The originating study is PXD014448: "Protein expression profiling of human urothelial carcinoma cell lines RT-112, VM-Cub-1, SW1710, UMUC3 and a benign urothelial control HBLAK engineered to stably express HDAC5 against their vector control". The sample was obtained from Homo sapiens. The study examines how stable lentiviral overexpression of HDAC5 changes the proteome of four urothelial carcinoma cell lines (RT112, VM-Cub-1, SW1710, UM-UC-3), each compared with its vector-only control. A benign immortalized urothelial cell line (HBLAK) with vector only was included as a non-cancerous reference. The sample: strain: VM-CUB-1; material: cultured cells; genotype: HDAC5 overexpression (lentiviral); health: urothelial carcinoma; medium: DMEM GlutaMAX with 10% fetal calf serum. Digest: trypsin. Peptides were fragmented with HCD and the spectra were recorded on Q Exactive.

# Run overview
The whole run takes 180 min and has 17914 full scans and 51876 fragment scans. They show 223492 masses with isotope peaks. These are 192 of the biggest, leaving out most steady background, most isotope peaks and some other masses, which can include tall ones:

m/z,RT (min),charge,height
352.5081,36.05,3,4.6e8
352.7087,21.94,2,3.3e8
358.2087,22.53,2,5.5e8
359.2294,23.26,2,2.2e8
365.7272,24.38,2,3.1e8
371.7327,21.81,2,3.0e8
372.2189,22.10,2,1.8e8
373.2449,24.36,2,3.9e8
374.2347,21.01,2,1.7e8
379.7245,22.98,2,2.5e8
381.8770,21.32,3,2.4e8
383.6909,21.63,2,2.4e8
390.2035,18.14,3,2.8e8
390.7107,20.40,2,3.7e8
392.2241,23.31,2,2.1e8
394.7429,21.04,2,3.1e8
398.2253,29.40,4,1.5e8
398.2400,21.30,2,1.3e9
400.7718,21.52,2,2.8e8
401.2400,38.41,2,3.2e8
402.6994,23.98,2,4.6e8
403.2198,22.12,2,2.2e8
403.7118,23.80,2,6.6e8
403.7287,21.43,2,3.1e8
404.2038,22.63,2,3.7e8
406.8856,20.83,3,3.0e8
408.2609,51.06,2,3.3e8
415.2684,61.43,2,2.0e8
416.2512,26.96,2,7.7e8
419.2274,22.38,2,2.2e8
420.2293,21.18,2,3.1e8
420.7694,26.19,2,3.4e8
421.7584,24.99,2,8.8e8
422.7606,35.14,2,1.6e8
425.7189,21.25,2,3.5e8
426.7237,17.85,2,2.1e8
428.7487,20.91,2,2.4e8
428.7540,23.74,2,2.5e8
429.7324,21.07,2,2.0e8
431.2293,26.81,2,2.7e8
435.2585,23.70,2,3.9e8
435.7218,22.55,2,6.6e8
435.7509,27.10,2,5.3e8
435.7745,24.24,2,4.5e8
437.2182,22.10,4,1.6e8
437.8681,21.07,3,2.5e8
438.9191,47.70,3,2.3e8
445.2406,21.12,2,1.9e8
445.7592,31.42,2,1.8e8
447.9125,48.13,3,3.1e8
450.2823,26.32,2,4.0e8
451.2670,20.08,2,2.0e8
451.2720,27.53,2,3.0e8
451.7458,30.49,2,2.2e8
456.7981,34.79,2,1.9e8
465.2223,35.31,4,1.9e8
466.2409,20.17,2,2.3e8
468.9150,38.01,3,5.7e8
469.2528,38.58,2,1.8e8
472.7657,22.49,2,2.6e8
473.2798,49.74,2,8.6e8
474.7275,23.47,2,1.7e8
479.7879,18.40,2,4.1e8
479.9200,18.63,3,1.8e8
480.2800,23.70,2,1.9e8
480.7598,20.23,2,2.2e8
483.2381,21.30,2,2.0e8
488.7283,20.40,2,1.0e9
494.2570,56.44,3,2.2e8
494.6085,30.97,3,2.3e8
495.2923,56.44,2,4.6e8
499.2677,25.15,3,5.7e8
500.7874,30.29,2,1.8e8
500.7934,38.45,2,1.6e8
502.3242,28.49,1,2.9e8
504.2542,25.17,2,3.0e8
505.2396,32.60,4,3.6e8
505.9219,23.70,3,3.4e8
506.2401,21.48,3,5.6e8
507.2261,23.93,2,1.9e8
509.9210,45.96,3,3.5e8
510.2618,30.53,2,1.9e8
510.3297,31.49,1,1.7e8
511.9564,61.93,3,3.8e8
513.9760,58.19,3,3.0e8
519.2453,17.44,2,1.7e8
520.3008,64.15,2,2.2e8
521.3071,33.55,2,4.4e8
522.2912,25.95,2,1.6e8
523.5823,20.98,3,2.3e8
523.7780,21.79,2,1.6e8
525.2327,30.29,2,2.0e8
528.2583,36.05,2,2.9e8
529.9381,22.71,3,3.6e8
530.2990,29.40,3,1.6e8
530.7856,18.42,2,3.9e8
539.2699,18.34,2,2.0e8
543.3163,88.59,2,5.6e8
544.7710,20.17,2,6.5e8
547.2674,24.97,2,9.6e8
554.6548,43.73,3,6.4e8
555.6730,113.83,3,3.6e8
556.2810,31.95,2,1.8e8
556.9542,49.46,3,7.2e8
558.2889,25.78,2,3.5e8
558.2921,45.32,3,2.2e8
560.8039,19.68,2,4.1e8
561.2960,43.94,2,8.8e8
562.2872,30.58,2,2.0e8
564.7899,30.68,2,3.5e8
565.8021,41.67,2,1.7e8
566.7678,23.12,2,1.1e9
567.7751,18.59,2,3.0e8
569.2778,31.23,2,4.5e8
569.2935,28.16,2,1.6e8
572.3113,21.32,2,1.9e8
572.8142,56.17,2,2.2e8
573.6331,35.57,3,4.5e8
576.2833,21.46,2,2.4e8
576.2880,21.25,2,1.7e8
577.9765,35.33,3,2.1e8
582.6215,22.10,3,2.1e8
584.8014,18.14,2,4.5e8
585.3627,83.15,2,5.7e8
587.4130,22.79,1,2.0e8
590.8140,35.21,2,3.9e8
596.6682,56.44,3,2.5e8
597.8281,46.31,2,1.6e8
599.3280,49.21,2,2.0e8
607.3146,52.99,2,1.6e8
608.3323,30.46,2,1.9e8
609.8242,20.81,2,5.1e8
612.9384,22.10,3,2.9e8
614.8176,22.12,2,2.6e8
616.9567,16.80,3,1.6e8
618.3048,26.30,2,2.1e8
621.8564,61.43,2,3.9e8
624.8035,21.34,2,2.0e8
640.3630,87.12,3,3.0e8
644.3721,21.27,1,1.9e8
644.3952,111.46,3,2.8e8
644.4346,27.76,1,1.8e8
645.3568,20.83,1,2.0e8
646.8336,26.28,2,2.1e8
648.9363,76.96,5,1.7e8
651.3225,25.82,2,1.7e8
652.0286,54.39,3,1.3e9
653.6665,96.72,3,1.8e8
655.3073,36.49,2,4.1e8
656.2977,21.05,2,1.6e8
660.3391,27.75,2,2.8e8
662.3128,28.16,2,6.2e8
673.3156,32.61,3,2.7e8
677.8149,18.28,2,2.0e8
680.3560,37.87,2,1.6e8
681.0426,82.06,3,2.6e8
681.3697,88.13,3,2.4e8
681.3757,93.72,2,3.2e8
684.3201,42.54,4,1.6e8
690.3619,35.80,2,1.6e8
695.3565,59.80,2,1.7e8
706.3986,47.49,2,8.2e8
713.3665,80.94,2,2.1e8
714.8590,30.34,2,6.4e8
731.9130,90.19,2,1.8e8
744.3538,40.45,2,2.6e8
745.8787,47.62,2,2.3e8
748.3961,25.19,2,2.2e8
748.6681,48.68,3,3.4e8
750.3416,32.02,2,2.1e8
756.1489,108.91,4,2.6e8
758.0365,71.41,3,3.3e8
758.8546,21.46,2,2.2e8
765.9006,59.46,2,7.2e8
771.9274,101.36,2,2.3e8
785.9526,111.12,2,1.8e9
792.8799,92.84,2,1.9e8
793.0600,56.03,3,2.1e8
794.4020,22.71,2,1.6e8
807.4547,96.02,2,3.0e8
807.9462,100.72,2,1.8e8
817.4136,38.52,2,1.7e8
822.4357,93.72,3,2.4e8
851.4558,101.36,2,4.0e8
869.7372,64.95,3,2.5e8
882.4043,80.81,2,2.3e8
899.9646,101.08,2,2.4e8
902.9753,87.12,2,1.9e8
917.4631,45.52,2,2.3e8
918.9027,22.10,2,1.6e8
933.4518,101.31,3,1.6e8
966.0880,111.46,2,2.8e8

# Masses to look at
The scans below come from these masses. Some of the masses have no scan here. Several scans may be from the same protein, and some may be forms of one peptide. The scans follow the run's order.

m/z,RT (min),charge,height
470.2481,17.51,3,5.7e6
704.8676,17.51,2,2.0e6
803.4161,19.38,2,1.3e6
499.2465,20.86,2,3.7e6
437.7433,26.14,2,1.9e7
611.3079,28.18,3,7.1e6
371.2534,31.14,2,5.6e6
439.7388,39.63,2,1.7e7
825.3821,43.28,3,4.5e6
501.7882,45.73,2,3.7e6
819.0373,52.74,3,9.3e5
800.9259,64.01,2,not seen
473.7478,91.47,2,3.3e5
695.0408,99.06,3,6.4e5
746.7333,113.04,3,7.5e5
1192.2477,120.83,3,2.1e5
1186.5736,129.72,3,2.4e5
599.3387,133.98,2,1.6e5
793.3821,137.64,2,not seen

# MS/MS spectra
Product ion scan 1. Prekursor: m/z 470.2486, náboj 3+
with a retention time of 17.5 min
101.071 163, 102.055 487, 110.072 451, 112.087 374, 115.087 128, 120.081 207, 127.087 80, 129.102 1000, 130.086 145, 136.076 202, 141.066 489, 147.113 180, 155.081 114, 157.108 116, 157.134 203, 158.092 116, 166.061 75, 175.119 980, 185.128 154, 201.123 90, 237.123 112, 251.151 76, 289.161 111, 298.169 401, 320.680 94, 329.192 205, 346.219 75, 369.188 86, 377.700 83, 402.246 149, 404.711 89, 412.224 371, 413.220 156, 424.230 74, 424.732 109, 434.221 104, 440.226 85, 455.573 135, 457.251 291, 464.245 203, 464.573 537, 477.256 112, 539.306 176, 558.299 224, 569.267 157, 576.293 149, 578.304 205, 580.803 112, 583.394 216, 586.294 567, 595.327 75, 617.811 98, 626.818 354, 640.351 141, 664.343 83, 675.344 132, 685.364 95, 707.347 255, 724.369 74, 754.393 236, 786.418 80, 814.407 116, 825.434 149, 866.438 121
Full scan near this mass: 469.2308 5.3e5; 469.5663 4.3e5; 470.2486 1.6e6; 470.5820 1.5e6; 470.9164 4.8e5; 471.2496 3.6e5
Assigned peaks:
- imm(Q), 101.071
- imm(E), 102.055
- imm(R-NH3), 112.087
- imm(Y), 136.076
- y1-H2O, 157.108
- y1-NH3, 158.092
- y1, 175.119
- y4-H2O 2+, 289.161
- y4 2+, 298.169
- b3, 329.192
- y6 2+, 412.224
- b4-NH3, 440.226
- b4, 457.251
- p-H2O 3+, 464.245
- p-NH3 3+, 464.573
- y3-NH3, 477.256
- a5, 558.299
- b5-NH3, 569.267
- y9 2+, 576.293
- y4-NH3, 578.304
- b5, 586.294
- y4, 595.327
- b10 2+, 617.811
- y10 2+, 626.818
- b6, 685.364
- y5-NH3, 707.347
- y5, 724.369
- b7, 814.407
Candidate sequences:
1. RTAQEVETYRR (0.99)
From: Probable ATP-dependent RNA helicase DDX5 (DDX5, P17844)

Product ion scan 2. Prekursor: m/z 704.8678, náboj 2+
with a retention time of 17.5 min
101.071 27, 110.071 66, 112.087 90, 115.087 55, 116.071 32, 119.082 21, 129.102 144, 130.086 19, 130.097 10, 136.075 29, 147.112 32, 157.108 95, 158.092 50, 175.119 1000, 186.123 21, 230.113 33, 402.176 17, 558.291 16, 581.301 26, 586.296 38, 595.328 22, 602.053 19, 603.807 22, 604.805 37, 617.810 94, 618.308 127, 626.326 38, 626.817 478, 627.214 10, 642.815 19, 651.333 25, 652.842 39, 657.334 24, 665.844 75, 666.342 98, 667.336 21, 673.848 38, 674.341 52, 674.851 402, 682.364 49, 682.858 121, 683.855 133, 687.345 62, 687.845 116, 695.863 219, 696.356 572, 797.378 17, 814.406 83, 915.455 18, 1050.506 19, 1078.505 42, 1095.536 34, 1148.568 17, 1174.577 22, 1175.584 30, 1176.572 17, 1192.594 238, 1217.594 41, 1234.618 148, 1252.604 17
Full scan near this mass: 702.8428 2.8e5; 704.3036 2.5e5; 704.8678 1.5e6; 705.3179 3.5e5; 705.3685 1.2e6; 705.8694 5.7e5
Same neutral mass as scan 1, at another charge and at about the same time. Recurring here: that scan's b5, b7, b10 2+, y1, y4 and y10 2+.
Assigned peaks:
- imm(Q), 101.071
- imm(R-NH3), 112.087
- imm(Y), 136.075
- y1-H2O, 157.108
- y1-NH3, 158.092
- y1, 175.119
- b5, 586.296
- y4, 595.328
- b10 2+, 617.810
- y10-NH3 2+, 618.308
- y10 2+, 626.817
- p-H2O 2+, 695.863
- p-NH3 2+, 696.356
- b7-NH3, 797.378
- b7, 814.406
- b8, 915.455
- b9, 1078.505
- b10-NH3, 1217.594
- b10, 1234.618
Candidate sequences:
1. RTAQEVETYRR (0.99)
From: Probable ATP-dependent RNA helicase DDX5 (DDX5, P17844)

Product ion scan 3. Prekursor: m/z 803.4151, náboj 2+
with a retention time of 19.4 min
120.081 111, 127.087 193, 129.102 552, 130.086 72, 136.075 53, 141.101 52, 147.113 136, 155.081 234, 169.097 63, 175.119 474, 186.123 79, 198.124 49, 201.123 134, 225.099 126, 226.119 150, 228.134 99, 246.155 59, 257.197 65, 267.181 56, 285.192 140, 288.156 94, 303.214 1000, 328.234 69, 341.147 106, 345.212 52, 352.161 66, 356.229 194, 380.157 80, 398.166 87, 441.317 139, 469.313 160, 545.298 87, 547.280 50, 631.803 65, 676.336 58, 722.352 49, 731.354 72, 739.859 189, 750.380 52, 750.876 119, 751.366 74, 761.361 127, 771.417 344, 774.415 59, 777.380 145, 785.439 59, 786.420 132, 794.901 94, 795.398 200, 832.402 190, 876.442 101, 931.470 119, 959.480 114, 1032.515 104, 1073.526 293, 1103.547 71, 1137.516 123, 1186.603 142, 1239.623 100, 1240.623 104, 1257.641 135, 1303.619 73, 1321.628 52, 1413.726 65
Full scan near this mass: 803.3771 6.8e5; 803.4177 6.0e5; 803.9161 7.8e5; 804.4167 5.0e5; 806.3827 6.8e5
Assigned peaks:
- b2-NH3, 169.097
- y1, 175.119
- b2, 186.123
- int(GVA), 228.134
- a3, 257.197
- b3-H2O, 267.181
- b3, 285.192
- y2, 303.214
- a4, 328.234
- b4, 356.229
- a5, 441.317
- b5, 469.313
- y4, 547.280
- p-CH4SO 2+, 771.417
- y6, 777.380
- p-NH3 2+, 794.901
- y7, 876.442
- y8-CH4SO, 959.480
- y9-CH4SO, 1073.526
- y9, 1137.516
- y10-CH4SO, 1186.603
- b12-CH4SO, 1239.623
- b12-CH4SO M+1, 1240.623
- y11-CH4SO, 1257.641
- b12, 1303.619
- y13-CH4SO, 1413.726
Candidate sequences:
1. KGVAINM[+15.9949]VTEEDKR (0.99)
From: Eukaryotic initiation factor 4A-I (EIF4A1, P60842)

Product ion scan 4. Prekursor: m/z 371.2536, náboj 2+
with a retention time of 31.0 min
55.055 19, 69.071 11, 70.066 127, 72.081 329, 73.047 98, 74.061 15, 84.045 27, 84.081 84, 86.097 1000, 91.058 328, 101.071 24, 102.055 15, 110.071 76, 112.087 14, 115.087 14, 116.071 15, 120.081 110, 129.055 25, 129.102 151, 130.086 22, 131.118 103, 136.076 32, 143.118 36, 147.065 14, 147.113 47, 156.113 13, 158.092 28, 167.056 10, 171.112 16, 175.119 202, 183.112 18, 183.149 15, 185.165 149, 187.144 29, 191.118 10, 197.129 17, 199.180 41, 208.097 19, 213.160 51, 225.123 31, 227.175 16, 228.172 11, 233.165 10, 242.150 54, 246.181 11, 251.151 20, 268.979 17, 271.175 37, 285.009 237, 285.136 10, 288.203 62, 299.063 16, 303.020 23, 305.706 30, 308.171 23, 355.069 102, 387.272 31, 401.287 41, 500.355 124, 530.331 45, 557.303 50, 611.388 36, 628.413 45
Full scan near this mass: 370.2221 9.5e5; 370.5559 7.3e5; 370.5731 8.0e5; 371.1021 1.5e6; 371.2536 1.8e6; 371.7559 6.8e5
Assigned peaks:
- imm(V), 72.081
- imm(L/I), 86.097
- imm(R-NH3), 112.087
- a2, 143.118
- y1-NH3, 158.092
- b2, 171.112
- y1, 175.119
- int(VI-CO), 185.165
- int(IL-CO), 199.180
- int(VI), 213.160
- int(IL), 227.175
- b3, 242.150
- y2-NH3, 271.175
- y2, 288.203
- y3, 401.287
- y4, 500.355
- y6-NH3, 611.388
- y6, 628.413
Candidate sequences:
1. LGAVILR (0.98)
From: Polycystin-1 (PKD1, P98161)

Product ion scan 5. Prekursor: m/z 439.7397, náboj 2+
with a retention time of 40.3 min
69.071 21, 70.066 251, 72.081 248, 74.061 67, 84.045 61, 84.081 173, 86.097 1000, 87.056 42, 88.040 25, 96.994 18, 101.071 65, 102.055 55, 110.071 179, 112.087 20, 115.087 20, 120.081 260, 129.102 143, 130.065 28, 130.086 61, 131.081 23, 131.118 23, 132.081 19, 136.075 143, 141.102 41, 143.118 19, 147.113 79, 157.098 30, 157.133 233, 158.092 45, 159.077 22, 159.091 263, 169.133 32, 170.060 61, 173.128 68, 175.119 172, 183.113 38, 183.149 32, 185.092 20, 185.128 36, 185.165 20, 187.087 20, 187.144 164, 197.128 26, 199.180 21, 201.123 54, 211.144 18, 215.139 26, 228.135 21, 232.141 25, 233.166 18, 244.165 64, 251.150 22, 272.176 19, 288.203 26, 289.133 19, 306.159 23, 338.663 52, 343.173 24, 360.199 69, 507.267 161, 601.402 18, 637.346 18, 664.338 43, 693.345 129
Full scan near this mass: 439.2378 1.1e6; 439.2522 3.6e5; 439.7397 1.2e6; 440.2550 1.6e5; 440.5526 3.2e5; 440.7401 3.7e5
Assigned peaks:
- a1, 74.061
- imm(L/I), 86.097
- imm(N), 87.056
- imm(D), 88.040
- imm(R-NH3), 112.087
- imm(F), 120.081
- y1-NH3, 158.092
- y1, 175.119
- a2, 187.144
- b2-H2O, 197.128
- b2, 215.139
- y5, 664.338
Candidate sequences:
1. TLNIFDR (0.40)
2. ALWFQGR as its M+1 isotope (0.30)
From: Arginine-hydroxylase NDUFAF5, mitochondrial (NDUFAF5, Q5TEU4), if the peptide is right

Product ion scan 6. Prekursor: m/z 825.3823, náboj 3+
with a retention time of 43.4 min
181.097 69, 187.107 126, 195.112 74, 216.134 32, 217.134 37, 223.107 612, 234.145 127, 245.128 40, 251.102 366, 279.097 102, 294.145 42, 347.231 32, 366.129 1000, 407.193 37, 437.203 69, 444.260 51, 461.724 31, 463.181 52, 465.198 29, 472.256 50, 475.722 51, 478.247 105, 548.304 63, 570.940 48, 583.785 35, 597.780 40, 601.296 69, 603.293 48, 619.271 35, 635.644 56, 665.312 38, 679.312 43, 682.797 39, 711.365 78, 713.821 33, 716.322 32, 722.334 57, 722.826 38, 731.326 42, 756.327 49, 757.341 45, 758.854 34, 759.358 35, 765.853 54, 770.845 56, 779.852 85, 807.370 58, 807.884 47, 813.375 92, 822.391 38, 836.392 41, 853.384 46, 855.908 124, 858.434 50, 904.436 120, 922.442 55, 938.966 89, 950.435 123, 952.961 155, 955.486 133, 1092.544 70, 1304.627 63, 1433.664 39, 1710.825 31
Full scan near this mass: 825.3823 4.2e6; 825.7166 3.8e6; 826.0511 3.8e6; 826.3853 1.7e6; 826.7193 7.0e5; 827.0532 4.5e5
Assigned peaks: -
Candidate sequences: unassigned

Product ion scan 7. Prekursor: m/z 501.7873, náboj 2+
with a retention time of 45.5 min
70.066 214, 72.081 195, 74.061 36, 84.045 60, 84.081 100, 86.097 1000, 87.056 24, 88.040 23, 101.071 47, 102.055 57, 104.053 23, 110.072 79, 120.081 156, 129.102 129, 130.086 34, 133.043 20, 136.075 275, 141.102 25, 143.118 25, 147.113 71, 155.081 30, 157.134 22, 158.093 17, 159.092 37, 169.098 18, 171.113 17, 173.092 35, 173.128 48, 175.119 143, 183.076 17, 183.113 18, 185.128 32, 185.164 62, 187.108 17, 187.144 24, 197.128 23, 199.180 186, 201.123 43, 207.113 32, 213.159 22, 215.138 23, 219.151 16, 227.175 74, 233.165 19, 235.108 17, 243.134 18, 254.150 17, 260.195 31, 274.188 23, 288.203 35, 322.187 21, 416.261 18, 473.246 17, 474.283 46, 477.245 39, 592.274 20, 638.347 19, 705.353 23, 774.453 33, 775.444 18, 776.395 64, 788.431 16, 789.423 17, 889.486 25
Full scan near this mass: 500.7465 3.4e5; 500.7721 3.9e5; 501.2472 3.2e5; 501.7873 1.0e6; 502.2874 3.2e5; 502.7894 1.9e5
Assigned peaks:
- imm(K-NH3), 84.081
- imm(L/I), 86.097
- imm(D), 88.040
- y1-H2O, 129.102
- y1-NH3, 130.086
- imm(C(cam)), 133.043
- y1, 147.113
- a2, 199.180
- b2, 227.175
- y2, 260.195
- y4, 477.245
- y5, 592.274
- y6, 705.353
- y7, 776.395
- y8, 889.486
Candidate sequences:
1. ILALDC[+57.0215]GLK (0.99)
From: Multifunctional protein CAD (CAD, P27708)

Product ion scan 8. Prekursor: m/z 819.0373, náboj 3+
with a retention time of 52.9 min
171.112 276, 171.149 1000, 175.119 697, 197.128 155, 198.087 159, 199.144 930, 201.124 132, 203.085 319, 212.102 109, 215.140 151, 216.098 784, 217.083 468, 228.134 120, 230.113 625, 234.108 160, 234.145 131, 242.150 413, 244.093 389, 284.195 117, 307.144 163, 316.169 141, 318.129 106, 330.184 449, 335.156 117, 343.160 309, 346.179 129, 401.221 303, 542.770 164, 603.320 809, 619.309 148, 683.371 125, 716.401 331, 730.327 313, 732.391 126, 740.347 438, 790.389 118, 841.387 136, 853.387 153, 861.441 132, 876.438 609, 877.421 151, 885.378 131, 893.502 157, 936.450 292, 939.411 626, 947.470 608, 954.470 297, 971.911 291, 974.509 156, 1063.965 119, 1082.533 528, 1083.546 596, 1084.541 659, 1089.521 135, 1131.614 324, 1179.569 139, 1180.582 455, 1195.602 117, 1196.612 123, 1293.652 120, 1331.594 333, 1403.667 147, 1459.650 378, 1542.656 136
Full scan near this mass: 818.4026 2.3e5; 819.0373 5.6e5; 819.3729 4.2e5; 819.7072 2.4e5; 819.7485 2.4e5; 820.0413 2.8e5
Assigned peaks:
- a2, 171.149
- y1, 175.119
- int(GAS-H2O), 198.087
- b2, 199.144
- int(GAS), 216.098
- int(IGG), 228.134
- int(ALG), 242.150
- int(MAL), 316.169
- b3, 330.184
- b4, 401.221
- y10 2+, 542.770
- y6, 603.320
- y7, 716.401
- y14 2+, 730.327
- y8, 876.438
- y16 2+, 885.378
- y9, 947.470
- y12, 1331.594
- y14, 1459.650
Candidate sequences:
1. VVMALGDYM[+15.9949]GASC[+57.0215]HAC[+57.0215]IGGTNVR (0.99)
From: Eukaryotic initiation factor 4A-I (EIF4A1, P60842)

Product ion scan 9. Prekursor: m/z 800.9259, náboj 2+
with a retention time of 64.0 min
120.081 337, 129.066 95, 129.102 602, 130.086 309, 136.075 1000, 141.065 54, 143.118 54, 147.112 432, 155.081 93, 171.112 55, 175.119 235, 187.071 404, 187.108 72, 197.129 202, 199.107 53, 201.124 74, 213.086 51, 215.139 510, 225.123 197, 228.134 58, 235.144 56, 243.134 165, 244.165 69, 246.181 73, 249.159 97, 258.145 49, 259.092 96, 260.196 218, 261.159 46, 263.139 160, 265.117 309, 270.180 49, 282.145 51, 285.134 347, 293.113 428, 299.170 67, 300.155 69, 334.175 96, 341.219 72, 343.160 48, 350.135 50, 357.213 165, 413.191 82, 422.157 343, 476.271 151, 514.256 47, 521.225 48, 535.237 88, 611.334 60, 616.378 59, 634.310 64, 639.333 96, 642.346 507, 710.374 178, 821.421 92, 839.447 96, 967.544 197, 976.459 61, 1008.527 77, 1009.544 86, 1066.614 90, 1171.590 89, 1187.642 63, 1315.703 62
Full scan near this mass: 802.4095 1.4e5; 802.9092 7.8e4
Assigned peaks:
- y1-H2O, 129.102
- y1-NH3, 130.086
- imm(Y), 136.075
- y1, 147.112
- y2, 260.196
- a2, 265.117
- b2, 293.113
- int(VKE), 357.213
- b3, 422.157
- b4, 535.237
- y5, 611.334
- b5, 634.310
- y7, 839.447
- y8, 967.544
- y9, 1066.614
Candidate sequences:
1. YEEIVKEVSTYIK (0.99)
From: Elongation factor 1-alpha 1 (EEF1A1, P68104) (or a close relative)
Looks chimeric with: ELGEYGLQAYTEVK (2+, m/z 800.40): b2 243.134, y2 246.181, b3 300.155, y4 476.271, y5 639.333, y6 710.374, y9 1008.527, y10 1171.590

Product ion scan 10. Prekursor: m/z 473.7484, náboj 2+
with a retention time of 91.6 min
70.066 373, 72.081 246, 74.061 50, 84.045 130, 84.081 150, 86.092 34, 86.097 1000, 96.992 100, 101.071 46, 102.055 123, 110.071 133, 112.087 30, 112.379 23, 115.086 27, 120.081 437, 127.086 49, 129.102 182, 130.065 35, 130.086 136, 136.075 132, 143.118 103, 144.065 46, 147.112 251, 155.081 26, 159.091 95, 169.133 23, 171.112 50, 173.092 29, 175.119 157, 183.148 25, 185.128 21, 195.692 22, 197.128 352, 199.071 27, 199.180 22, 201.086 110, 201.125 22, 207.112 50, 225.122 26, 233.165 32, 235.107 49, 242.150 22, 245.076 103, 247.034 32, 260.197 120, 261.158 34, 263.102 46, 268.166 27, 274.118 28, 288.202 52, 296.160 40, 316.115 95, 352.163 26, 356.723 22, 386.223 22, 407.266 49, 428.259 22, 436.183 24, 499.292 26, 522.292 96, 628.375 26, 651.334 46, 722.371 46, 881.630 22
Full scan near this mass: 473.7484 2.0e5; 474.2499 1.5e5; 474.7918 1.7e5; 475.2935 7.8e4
Assigned peaks:
- a1, 84.045
- imm(K-NH3), 84.081
- imm(L/I), 86.097
- imm(Q), 101.071
- imm(E), 102.055
- imm(F), 120.081
- y1-H2O, 129.102
- y1-NH3, 130.086
- y1, 147.112
- int(AE-CO), 173.092
- int(LA), 185.128
- a2, 197.128
- int(AE), 201.086
- b2-H2O, 207.112
- b2, 225.122
- int(FL-CO), 233.165
- int(DF-CO), 235.107
- int(ED), 245.076
- y2, 260.197
- int(FL), 261.158
- int(DF), 263.102
- a3, 268.166
- b3, 296.160
- int(AED), 316.115
- y3, 407.266
- y4, 522.292
- y5, 651.334
- y6, 722.371
Candidate sequences:
1. [-17.0265]-QLAEDFLK (0.99)
From: Probable ATP-dependent RNA helicase DDX5 (DDX5, P17844)

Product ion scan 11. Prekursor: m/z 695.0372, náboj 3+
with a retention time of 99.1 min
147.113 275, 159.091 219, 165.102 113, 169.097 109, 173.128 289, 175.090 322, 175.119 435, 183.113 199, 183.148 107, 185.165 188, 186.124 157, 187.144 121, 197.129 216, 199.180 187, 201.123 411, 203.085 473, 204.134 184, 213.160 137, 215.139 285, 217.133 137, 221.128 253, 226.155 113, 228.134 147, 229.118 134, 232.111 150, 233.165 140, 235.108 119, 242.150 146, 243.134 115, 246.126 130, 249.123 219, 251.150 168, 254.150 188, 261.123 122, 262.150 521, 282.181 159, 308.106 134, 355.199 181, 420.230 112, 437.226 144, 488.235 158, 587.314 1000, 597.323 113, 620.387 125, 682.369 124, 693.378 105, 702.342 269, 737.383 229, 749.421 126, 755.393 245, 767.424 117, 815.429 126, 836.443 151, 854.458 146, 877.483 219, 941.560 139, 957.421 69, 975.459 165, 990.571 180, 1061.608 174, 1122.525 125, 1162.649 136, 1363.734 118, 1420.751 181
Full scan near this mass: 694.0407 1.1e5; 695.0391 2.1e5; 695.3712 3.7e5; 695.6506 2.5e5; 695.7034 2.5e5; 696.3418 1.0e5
Assigned peaks:
- a2, 175.090
- y1, 175.119
- b2, 203.085
- y4, 620.387
- y11 2+, 682.369
- y5, 749.421
- y13 2+, 767.424
- y6, 877.483
- y7, 990.571
- y8, 1061.608
- y9, 1162.649
- y11, 1363.734
- y12, 1420.751
Candidate sequences:
1. MAVTFIGNSTAIQELFK[+57.0215]R (0.75)
From: Tubulin beta chain (TUBB, P07437), if the peptide is right

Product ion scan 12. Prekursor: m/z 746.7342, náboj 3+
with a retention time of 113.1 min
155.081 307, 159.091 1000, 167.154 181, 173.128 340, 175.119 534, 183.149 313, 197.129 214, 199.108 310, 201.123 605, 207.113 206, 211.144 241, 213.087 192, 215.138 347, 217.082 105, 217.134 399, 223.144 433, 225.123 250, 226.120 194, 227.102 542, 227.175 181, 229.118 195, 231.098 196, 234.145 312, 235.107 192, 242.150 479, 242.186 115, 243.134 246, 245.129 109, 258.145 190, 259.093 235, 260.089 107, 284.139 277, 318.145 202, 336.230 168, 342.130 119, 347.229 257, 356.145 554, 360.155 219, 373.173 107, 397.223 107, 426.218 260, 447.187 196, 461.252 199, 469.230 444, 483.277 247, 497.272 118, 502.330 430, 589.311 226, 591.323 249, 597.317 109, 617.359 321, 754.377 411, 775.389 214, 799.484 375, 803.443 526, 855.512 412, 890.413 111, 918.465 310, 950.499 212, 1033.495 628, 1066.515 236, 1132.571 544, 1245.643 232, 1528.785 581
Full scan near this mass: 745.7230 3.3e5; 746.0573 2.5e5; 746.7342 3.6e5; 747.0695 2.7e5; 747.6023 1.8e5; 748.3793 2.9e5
Assigned peaks:
- imm(W), 159.091
- y1, 175.119
- a2, 183.149
- b2, 211.144
- int(PEE), 356.145
- int(PWL), 397.223
- b4, 469.230
- b8 2+, 497.272
- y4, 502.330
- y5, 617.359
- y6, 803.443
- y7, 918.465
- y8, 1033.495
- y9, 1132.571
- y10, 1245.643
- y12, 1528.785
Candidate sequences:
1. IPEELKPWLVDDWDLITR (0.99)
From: Mortality factor 4-like protein 1 (MORF4L1, Q9UBU8)

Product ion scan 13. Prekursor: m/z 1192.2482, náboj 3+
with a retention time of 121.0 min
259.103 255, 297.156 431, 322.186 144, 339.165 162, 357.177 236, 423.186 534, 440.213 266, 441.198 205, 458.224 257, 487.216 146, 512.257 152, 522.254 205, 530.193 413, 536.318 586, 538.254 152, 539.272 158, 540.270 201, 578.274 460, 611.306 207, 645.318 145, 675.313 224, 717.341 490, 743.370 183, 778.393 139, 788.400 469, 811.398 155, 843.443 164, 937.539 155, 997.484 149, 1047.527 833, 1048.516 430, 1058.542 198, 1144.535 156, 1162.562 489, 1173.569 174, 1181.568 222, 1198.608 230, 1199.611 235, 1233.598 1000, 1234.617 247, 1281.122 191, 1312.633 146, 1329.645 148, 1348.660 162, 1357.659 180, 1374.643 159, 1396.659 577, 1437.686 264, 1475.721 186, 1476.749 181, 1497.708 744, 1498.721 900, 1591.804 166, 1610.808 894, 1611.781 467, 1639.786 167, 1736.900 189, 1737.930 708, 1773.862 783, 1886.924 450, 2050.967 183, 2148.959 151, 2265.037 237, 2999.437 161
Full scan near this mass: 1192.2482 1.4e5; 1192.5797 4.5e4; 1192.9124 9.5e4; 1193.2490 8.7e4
Assigned peaks:
- int(PAQ), 297.156
- y2, 322.186
- b3-H2O, 339.165
- b3, 357.177
- b4-H2O, 440.213
- b4-NH3, 441.198
- b4, 458.224
- y4, 536.318
- b5-NH3, 540.270
- b6-NH3, 611.306
- y6, 788.400
- y9, 1047.527
- y10, 1233.598
- y21 2+, 1281.122
- y11, 1396.659
- y12, 1497.708
- y12 M+1, 1498.721
- y14, 1773.862
- y15, 1886.924
Candidate sequences:
1. QIDTVAAEWPAQTNYLYLTYWGTTHDLTFR (0.90)
From: Multifunctional protein CAD (CAD, P27708)

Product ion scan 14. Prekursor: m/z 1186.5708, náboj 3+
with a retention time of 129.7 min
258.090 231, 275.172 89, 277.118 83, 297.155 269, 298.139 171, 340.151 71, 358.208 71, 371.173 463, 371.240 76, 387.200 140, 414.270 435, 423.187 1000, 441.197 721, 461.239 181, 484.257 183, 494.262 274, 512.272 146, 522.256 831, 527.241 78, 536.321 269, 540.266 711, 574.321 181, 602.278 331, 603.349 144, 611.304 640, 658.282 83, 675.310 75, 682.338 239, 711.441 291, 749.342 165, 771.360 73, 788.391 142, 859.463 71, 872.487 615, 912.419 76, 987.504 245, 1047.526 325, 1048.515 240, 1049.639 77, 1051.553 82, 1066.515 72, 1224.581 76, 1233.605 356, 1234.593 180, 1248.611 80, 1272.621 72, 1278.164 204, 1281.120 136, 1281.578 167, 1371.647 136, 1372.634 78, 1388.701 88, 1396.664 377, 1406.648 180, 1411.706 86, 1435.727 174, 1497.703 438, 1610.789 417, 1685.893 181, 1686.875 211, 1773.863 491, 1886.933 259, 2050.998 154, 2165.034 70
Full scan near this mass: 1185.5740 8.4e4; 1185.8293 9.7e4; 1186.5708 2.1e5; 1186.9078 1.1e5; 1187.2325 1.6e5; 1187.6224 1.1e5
Compared with scan 13, the neutral mass is about 17.03 Da lighter. Recurring here: scan 13's y6, y9, y10, y11, y12, y14, y15 and y21 2+. Moved by the same mass: scan 13's b3 to 340.151, b4 to 441.197.
Assigned peaks:
- int(PAQ), 297.155
- b3, 340.151
- b4-H2O, 423.187
- b4, 441.197
- a5, 512.272
- b5-H2O, 522.256
- y4, 536.321
- b5, 540.266
- b6, 611.304
- int(PAQTNY), 675.310
- b7, 682.338
- y6, 788.391
- y9, 1047.526
- y10, 1233.605
- y21-NH3 2+, 1272.621
- y21 2+, 1281.120
- y11, 1396.664
- y12, 1497.703
- y13, 1610.789
- y14, 1773.863
- y15, 1886.933
Candidate sequences:
1. [-17.0265]-QIDTVAAEWPAQTNYLYLTYWGTTHDLTFR (0.99)
From: Multifunctional protein CAD (CAD, P27708)

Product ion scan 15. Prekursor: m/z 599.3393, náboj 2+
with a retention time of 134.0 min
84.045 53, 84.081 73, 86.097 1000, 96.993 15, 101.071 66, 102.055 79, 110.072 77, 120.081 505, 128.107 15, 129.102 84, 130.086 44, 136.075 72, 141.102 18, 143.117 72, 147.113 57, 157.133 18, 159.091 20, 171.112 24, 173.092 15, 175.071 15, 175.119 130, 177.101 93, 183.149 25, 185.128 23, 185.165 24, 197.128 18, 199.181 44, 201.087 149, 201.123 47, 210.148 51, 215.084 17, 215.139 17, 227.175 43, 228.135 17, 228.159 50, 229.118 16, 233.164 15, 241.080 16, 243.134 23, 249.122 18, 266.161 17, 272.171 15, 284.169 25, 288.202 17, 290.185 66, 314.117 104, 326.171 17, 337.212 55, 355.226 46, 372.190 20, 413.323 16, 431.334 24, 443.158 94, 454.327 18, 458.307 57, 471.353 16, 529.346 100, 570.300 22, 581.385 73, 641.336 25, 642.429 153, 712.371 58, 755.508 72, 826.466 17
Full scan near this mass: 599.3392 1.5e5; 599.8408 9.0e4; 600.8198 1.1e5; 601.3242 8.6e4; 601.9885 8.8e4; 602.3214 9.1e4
Assigned peaks:
- imm(E-H2O), 84.045
- imm(L/I), 86.097
- imm(E), 102.055
- int(VA-CO), 143.117
- int(IA-CO), 157.133
- int(VA), 171.112
- int(AE-CO), 173.092
- y1, 175.119
- int(IA), 185.128
- int(II-CO), 199.181
- int(AE), 201.087
- a2, 215.084
- int(EI-CO), 215.139
- int(II), 227.175
- int(EI), 243.134
- y2, 288.202
- b3, 314.117
- b4, 443.158
- y4, 458.307
- y5, 529.346
- y6, 642.429
- y7, 755.508
Candidate sequences:
1. C[+39.9949]VAEIIAGLIR (0.70)
From: Proteasome activator complex subunit 4 (PSME4, Q14997), if the peptide is right

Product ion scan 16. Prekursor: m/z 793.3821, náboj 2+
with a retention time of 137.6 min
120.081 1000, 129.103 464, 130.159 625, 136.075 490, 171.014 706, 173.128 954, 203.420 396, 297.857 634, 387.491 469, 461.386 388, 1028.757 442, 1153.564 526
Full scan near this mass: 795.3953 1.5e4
Assigned peaks:
- imm(F), 120.081
- y1-H2O, 129.103
Candidate sequences:
1. KEEEM[+15.9949]RQMFVNK as its M+1 isotope (0.25)
2. KEEEMRQM[+15.9949]FVNK as its M+1 isotope (0.15)
From: Septin-8 (SEPTIN8, Q92599), if the peptide is right

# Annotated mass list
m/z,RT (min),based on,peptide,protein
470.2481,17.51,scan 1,RTAQEVETYRR,DDX5
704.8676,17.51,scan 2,RTAQEVETYRR,DDX5
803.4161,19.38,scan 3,KGVAINM[+15.9949]VTEEDKR,EIF4A1
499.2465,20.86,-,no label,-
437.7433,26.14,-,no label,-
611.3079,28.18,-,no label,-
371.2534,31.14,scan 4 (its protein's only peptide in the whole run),LGAVILR,PKD1 (rests on one peptide)
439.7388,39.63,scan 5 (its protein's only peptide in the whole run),TLNIFDR (only a guess),"NDUFAF5, if the peptide is right (rests on one peptide)"
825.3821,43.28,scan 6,no label,-
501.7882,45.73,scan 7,ILALDC[+57.0215]GLK,CAD
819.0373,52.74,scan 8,VVMALGDYM[+15.9949]GASC[+57.0215]HAC[+57.0215]IGGTNVR,EIF4A1
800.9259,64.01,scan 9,YEEIVKEVSTYIK,EEF1A1 (or a close relative)
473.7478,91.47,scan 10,[-17.0265]-QLAEDFLK,DDX5
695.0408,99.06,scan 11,MAVTFIGNSTAIQELFK[+57.0215]R (uncertain),"TUBB, if the peptide is right"
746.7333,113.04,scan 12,IPEELKPWLVDDWDLITR,MORF4L1
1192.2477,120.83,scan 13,QIDTVAAEWPAQTNYLYLTYWGTTHDLTFR,CAD
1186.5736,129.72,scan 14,[-17.0265]-QIDTVAAEWPAQTNYLYLTYWGTTHDLTFR,CAD
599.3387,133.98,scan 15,C[+39.9949]VAEIIAGLIR (uncertain),"PSME4, if the peptide is right"
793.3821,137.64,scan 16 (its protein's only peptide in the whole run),KEEEM[+15.9949]RQMFVNK as its M+1 isotope (only a guess),"SEPTIN8, if the peptide is right (rests on one peptide)"

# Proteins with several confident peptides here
- Scans 1, 2 and 10: 2 peptides of Probable ATP-dependent RNA helicase DDX5 (DDX5, P17844). These scans cover residues 68-78 and 288-295 of its 614 residues.
- Scans 3 and 8: 2 peptides of Eukaryotic initiation factor 4A-I (EIF4A1, P60842). These scans cover residues 119-141 and 369-382 of its 406 residues.
- Scans 7, 13 and 14: 2 peptides of Multifunctional protein CAD (CAD, P27708). These scans cover residues 178-186 and 902-931 of its 2225 residues.